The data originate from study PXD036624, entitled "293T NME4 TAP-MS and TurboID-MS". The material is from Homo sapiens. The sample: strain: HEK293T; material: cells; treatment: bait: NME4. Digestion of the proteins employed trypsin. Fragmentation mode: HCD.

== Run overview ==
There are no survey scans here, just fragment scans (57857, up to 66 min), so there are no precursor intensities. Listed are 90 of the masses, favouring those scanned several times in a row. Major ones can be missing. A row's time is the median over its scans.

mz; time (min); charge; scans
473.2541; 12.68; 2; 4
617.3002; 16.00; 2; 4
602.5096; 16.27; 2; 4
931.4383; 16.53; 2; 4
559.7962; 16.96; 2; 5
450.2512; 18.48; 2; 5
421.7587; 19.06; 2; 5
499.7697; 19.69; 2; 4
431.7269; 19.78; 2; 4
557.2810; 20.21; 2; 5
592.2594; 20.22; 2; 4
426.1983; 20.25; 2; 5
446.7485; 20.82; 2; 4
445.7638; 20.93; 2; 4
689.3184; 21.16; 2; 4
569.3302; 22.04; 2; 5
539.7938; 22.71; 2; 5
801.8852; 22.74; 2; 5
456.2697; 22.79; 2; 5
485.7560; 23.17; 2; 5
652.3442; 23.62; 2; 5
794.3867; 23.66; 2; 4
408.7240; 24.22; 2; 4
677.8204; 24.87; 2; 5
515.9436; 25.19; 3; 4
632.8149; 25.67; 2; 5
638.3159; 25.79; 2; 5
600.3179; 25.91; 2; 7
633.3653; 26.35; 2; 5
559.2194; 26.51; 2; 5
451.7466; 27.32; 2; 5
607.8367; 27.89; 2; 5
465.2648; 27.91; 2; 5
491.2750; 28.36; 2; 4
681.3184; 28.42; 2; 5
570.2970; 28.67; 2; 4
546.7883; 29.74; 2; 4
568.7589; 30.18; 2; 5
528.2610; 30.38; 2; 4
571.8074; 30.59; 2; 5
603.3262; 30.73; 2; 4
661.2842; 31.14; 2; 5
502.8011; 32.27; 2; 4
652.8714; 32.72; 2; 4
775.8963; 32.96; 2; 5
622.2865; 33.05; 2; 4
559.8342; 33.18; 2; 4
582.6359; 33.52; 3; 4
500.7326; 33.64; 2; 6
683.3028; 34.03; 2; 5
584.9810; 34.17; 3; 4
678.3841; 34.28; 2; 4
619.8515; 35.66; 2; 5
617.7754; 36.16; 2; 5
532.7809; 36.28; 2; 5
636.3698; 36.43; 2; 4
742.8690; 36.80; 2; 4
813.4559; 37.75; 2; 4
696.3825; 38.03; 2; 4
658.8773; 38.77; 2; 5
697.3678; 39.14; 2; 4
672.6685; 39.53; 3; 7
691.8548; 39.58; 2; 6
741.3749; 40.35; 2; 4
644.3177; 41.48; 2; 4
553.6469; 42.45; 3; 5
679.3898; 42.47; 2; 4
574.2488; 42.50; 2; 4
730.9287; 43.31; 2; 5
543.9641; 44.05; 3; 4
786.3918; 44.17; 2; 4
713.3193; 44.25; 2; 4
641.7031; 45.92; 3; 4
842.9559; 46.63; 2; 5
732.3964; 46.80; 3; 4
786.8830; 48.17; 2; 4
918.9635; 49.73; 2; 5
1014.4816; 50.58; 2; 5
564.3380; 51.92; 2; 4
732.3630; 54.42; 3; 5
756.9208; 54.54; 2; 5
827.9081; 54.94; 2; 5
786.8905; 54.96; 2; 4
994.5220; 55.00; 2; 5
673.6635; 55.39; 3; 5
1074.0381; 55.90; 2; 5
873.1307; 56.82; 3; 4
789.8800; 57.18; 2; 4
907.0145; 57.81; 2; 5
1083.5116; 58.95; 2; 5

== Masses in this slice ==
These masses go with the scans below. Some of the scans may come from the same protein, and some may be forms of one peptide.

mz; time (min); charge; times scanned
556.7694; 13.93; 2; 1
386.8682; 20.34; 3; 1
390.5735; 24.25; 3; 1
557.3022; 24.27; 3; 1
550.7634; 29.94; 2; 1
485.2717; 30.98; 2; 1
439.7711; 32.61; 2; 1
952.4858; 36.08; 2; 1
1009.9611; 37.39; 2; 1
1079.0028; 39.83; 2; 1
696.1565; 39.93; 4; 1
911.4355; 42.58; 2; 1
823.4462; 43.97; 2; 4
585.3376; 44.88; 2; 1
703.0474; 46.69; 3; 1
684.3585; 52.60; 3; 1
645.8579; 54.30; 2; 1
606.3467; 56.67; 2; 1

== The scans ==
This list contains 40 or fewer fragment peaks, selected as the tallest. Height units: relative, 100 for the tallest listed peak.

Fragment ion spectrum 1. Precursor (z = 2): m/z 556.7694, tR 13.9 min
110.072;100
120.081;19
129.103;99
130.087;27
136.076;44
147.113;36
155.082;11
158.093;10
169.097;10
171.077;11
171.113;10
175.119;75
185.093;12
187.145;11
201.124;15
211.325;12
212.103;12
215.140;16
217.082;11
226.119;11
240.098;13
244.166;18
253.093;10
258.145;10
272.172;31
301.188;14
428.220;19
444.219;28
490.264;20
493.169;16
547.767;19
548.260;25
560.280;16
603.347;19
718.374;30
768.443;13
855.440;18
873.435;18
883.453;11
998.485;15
What each peak is:
y1+: 175.119
y4+: 490.264
y5+: 603.347
y6+: 718.374
y7+: 855.440
y7++: 428.220
y1-NH3+: 158.093
b2-H2O+: 240.098
b4-NH3+: 493.169
parent-H2O++: 547.767
parent-NH3++: 548.260
imm. H: 110.072
Interpretation: QEHDISLDR
ID confidence: 99%
Other contenders: none found

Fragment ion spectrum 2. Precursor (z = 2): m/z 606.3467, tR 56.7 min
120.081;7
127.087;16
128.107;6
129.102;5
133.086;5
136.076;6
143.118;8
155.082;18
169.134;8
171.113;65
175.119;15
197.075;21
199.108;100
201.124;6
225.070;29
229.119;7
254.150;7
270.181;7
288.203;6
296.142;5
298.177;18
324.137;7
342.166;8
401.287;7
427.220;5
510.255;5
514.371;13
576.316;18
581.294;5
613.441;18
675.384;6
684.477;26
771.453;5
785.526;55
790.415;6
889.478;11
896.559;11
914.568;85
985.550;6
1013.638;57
What each peak is:
y1+: 175.119
y6+: 771.453
y8+: 985.550
b3+: 342.166
a1+: 128.107
Interpretation: (+42.01)-LADVVTPLWR
ID confidence: 40%
Other contenders: none found

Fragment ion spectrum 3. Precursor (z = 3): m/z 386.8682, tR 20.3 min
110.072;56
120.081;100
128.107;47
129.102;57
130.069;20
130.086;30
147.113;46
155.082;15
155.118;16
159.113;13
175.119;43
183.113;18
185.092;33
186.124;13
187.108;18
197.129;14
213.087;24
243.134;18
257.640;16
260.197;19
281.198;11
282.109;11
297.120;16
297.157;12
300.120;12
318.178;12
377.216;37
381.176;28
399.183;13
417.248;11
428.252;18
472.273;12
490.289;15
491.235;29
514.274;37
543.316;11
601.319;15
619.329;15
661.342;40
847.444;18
What each peak is:
y1+: 175.119
y3+: 377.216
y4+: 514.274
y4++: 257.640
y5+: 661.342
y7+: 847.444
b2+: 183.113
b4-H2O+: 381.176
a2+: 155.118
internal SV-CO: 159.113
internal SV: 187.108
imm. H: 110.072
imm. F: 120.081
Interpretation: (+26.02)-VGESVFHTTR
ID confidence: 85%
Other contenders: none found

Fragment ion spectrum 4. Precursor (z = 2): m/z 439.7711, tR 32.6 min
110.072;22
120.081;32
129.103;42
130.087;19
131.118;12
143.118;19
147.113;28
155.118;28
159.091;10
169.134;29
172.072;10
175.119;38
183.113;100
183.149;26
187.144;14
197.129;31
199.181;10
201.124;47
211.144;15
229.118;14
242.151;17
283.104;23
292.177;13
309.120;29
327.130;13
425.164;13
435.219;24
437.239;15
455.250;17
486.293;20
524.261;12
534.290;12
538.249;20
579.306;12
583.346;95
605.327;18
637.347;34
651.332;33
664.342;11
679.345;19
What each peak is:
y1+: 147.113
y4+: 486.293
y5+: 583.346
y5++: 292.177
b2+: 183.113
y1-H2O+: 129.103
y1-NH3+: 130.087
a2+: 155.118
internal PPLE: 437.239
Interpretation: (+26.02)-VGLPPLEK
ID confidence: 85%
Other contenders: none found

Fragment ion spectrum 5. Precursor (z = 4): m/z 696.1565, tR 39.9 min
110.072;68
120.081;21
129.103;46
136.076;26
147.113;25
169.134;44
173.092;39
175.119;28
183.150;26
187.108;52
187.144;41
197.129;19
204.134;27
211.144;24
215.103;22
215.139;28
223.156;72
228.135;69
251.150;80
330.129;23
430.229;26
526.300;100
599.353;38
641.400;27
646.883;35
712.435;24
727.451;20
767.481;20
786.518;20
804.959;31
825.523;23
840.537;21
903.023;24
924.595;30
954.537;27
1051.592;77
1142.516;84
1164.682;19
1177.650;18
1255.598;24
What each peak is:
y1+: 175.119
y5+: 599.353
y6+: 727.451
y7+: 840.537
y15++: 804.959
y17++: 903.023
b2+: 197.129
y20-NH3++: 1051.592
a2+: 169.134
internal VGA: 228.135
Interpretation: VPQIKPVSQPVGAEQQAALLKPDLVR
ID confidence: 90%
Other contenders: none found

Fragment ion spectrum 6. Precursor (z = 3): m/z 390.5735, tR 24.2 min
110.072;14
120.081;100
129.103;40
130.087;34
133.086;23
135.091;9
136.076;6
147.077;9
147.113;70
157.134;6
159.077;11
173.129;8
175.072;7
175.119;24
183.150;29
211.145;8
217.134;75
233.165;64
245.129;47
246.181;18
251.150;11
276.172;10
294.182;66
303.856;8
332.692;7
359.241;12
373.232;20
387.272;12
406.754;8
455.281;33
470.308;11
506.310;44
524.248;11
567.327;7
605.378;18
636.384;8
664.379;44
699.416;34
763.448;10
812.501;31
What each peak is:
y1+: 147.113
y2+: 246.181
y6+: 699.416
y7+: 812.501
y7++: 406.754
y8++: 455.281
y8+++: 303.856
y1-H2O+: 129.103
y1-NH3+: 130.087
a2+: 233.165
internal PLARPE: 664.379
imm. F: 120.081
Interpretation: FIPLARPEVK
ID confidence: 99%
Other contenders: none found

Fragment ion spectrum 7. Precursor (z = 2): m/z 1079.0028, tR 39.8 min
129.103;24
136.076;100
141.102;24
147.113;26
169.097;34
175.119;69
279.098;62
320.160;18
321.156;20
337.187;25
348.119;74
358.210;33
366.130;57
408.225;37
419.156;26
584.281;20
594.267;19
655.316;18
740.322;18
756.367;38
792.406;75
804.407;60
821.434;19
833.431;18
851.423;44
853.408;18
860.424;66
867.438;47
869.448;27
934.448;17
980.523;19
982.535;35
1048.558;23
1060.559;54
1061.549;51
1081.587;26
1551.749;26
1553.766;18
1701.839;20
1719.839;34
What each peak is:
y1+: 147.113
y6+: 792.406
y1-H2O+: 129.103
Interpretation: ADGFPEMPHSPAQTERMQK
ID confidence: 25%
Other contenders: RMPSQPLTDSMEDFYPNK via the M+1 peak (20%)
More than one sequence is compatible with the scan.

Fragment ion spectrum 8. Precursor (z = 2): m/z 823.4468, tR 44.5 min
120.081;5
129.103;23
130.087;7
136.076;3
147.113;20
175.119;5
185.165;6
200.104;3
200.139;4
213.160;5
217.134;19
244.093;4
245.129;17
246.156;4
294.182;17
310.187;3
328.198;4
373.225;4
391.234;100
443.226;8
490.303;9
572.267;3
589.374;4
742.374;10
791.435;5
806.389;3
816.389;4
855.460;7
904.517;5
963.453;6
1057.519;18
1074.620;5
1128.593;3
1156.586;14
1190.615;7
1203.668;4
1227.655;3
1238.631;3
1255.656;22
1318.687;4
What each peak is:
y1+: 147.113
y2+: 294.182
y3+: 391.234
y4+: 490.303
y5+: 589.374
y7+: 791.435
y8+: 904.517
y10+: 1074.620
y11+: 1203.668
y12+: 1318.687
b2+: 200.139
b3+: 328.198
b4+: 443.226
b5+: 572.267
b7+: 742.374
b8+: 855.460
b10+: 1057.519
b11+: 1156.586
b12+: 1255.656
y1-H2O+: 129.103
y1-NH3+: 130.087
y3-H2O+: 373.225
b3-H2O+: 310.187
b12-NH3+: 1238.631
a11+: 1128.593
a12+: 1227.655
internal AQ: 200.104
internal PF-CO: 217.134
internal QD: 244.093
internal PF: 245.129
imm. F: 120.081
Interpretation: KAQDEGLLSDVVPFK
ID confidence: 99%
Other contenders: none found

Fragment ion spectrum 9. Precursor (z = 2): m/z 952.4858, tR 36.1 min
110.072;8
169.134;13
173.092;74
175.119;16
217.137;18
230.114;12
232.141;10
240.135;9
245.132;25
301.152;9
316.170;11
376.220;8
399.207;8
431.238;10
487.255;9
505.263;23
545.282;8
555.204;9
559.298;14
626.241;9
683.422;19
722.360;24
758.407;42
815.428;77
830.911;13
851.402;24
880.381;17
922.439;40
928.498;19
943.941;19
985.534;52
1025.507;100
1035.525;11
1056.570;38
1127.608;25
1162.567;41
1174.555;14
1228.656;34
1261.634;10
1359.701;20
What each peak is:
y3+: 376.220
y4+: 505.263
y7+: 758.407
y8+: 815.428
y10+: 985.534
y11+: 1056.570
y12+: 1127.608
y13+: 1228.656
y14+: 1359.701
b2+: 245.132
b3+: 316.170
b5+: 545.282
y4-H2O+: 487.255
b4-H2O+: 399.207
a2+: 217.137
internal AT: 173.092
internal TQ: 230.114
internal ATQ: 301.152
Interpretation: LMATQMTAAGLGPGVEQTK
ID confidence: 99%
Other contenders: none found

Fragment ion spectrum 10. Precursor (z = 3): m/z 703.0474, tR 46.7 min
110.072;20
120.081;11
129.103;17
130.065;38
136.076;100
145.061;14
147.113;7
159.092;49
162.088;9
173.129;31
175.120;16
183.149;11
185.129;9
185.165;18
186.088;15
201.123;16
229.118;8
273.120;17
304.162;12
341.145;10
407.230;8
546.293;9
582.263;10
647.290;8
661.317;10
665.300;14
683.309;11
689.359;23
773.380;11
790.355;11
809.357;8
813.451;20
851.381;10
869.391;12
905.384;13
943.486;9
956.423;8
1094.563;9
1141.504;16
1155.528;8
What each peak is:
y1+: 147.113
y7+: 813.451
y7++: 407.230
b2+: 201.123
b11+: 1094.563
y1-H2O+: 129.103
a2+: 173.129
imm. H: 110.072
imm. F: 120.081
Interpretation: TVPLAGHVGFDSLPDQLVNK
ID confidence: 60%
Other contenders: none found

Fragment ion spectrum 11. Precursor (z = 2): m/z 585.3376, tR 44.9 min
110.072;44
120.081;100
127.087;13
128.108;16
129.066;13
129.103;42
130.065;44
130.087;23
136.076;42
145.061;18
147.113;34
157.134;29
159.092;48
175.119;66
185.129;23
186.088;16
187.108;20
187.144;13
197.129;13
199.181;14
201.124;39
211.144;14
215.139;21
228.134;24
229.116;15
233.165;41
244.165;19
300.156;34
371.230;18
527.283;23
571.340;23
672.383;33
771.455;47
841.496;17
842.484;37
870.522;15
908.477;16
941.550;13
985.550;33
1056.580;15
What each peak is:
y1+: 175.119
y4+: 571.340
y5+: 672.383
y6+: 771.455
y7+: 870.522
y8+: 985.550
y9+: 1056.580
b2+: 185.129
b3+: 300.156
a2+: 157.134
imm. W: 159.092
Interpretation: LADVVTPLWR
ID confidence: 99%
Other contenders: none found

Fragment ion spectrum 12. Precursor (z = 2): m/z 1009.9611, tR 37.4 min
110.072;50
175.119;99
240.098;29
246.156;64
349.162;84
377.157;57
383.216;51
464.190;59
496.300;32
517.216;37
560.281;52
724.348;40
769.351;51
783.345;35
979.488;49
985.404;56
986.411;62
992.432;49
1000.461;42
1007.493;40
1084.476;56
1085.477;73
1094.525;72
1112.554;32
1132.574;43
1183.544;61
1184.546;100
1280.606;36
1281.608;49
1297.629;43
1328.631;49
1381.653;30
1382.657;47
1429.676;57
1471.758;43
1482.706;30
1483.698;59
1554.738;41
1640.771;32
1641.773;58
What each peak is:
y1+: 175.119
y2+: 246.156
y3+: 383.216
y4+: 496.300
y9+: 1112.554
y11+: 1328.631
y12+: 1429.676
y13-H2O+: 1482.706
y13-NH3+: 1483.698
imm. H: 110.072
Interpretation: MDANSATSEEMNEIIHAR
ID confidence: 90%
Other contenders: none found
Another precursor seems to contribute: TDM(+15.99)DNQIVVSDYAQMDR (2+), giving y6+ 783.345, y8+ 985.404, y9+ 1084.476, y10+ 1183.544

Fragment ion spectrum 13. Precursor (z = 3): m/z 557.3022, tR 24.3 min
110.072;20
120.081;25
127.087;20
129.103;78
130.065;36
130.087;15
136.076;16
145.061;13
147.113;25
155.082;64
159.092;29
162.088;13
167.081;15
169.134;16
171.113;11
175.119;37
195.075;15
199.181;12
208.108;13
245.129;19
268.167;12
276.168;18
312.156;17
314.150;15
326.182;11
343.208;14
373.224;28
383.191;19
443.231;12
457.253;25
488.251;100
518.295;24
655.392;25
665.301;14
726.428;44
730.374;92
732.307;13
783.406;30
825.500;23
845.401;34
What each peak is:
y1+: 175.119
y3+: 343.208
y4+: 457.253
y6+: 655.392
y7+: 726.428
y8+: 825.500
b7+: 732.307
b8+: 845.401
y3-NH3+: 326.182
Interpretation: SKEDGQSIVAVVNPAR
ID confidence: 90%
Other contenders: none found

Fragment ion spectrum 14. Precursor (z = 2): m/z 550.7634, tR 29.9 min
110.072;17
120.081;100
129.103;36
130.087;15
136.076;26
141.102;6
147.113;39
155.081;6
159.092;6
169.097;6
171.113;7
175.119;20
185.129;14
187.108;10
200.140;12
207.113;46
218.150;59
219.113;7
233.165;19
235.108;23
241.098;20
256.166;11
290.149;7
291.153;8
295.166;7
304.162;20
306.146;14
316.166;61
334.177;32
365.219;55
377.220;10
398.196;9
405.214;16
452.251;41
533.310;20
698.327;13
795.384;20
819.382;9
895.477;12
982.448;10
What each peak is:
y1+: 175.119
y6+: 698.327
y7+: 795.384
y7++: 398.196
b2+: 235.108
b3+: 306.146
a2+: 207.113
internal FAP: 316.166
imm. F: 120.081
Interpretation: SFAPGMSTFR
ID confidence: 90%
Other contenders: none found

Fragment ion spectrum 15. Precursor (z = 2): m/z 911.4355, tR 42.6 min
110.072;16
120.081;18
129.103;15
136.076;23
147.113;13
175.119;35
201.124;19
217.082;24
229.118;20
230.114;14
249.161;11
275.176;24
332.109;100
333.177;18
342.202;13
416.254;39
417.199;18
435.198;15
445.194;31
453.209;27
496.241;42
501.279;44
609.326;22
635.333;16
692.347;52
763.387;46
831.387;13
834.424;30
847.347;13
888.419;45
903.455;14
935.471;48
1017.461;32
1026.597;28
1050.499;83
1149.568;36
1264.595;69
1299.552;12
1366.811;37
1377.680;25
What each peak is:
y1+: 175.119
y5+: 635.333
y6+: 692.347
y7+: 763.387
y8+: 834.424
y9+: 935.471
y10+: 1050.499
y11+: 1149.568
y12+: 1264.595
y13+: 1377.680
b2+: 217.082
b3+: 332.109
b4+: 445.194
a4+: 417.199
internal DL-CO: 201.124
internal DL: 229.118
internal DLL: 342.202
imm. F: 120.081
Interpretation: SEDLLDVDTAAGGFQQR
ID confidence: 99%
Other contenders: none found

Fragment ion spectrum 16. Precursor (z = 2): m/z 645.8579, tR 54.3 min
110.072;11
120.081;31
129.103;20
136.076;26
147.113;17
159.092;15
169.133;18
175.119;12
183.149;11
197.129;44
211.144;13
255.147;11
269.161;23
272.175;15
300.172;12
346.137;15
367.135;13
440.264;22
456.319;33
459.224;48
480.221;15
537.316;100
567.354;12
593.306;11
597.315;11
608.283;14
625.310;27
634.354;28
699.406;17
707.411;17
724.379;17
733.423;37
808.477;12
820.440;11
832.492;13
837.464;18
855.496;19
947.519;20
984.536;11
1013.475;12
What each peak is:
y1+: 175.119
y6+: 634.354
y7+: 733.423
y8+: 832.492
y9+: 947.519
b2+: 197.129
b4+: 459.224
a2+: 169.133
imm. F: 120.081
Interpretation: (+26.02)-IGFDVVTLSGTR
ID confidence: 90%
Other contenders: none found

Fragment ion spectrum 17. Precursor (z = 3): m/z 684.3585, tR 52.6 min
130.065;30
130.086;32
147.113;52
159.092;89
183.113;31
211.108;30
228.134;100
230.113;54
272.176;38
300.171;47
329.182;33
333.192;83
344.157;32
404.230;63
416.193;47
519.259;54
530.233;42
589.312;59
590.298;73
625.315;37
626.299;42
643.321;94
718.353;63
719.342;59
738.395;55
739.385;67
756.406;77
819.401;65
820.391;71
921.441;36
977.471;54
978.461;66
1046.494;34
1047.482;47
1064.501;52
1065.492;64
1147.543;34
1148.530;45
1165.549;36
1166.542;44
What each peak is: no assignments
Interpretation: unidentified

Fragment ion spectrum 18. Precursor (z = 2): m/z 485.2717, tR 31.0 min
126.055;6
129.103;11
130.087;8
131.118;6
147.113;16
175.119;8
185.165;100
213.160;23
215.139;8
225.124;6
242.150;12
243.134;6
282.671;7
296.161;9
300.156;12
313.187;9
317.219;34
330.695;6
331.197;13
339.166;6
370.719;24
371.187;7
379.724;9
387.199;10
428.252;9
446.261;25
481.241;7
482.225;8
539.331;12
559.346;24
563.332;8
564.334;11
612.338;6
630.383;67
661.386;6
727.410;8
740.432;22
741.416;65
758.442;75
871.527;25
What each peak is: no assignments
Interpretation: unidentified

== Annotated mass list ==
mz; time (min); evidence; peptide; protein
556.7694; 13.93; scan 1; QEHDISLDR; SYMPK
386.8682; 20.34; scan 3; (+26.02)-VGESVFHTTR; NDUFA13
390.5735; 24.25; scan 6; FIPLARPEVK; SAMHD1
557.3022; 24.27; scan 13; SKEDGQSIVAVVNPAR; TRMT2B
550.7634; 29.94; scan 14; SFAPGMSTFR; USP24
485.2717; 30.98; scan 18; unlabelled; -
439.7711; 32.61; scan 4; (+26.02)-VGLPPLEK; HADHB
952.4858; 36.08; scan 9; LMATQMTAAGLGPGVEQTK; SYMPK
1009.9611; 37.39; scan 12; MDANSATSEEMNEIIHAR; ORC3
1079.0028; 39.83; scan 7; ADGFPEMPHSPAQTERMQK (only a guess); -
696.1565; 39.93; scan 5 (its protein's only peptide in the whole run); VPQIKPVSQPVGAEQQAALLKPDLVR; WNK3 (rests on one peptide)
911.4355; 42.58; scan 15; SEDLLDVDTAAGGFQQR; FBXO3
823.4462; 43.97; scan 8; KAQDEGLLSDVVPFK; HADHB
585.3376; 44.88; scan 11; LADVVTPLWR; TRMT2B
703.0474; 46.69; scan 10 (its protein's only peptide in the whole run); TVPLAGHVGFDSLPDQLVNK (uncertain); SEPTIN6, if the peptide is right (rests on one peptide)
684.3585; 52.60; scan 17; unlabelled; -
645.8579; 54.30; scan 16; (+26.02)-IGFDVVTLSGTR; NTPCR
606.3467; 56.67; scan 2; (+42.01)-LADVVTPLWR (only a guess); TRMT2B, if the peptide is right

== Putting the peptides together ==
- Scans 1 and 9: 2 peptides of Symplekin (SYMPK, Q92797). These scans cover residues 207-215 and 452-470 of its 1274 residues.
- Scans 4 and 8: 2 peptides of Trifunctional enzyme subunit beta, mitochondrial (HADHB, P55084). These scans cover residues 254-268 and 409-416 of its 474 residues.
- Scans 11 and 13: 2 peptides of tRNA (uracil-5-)-methyltransferase homolog B (TRMT2B, Q96GJ1). These scans cover residues 84-93 and 411-426 of its 504 residues. Scan 2 may belong here too.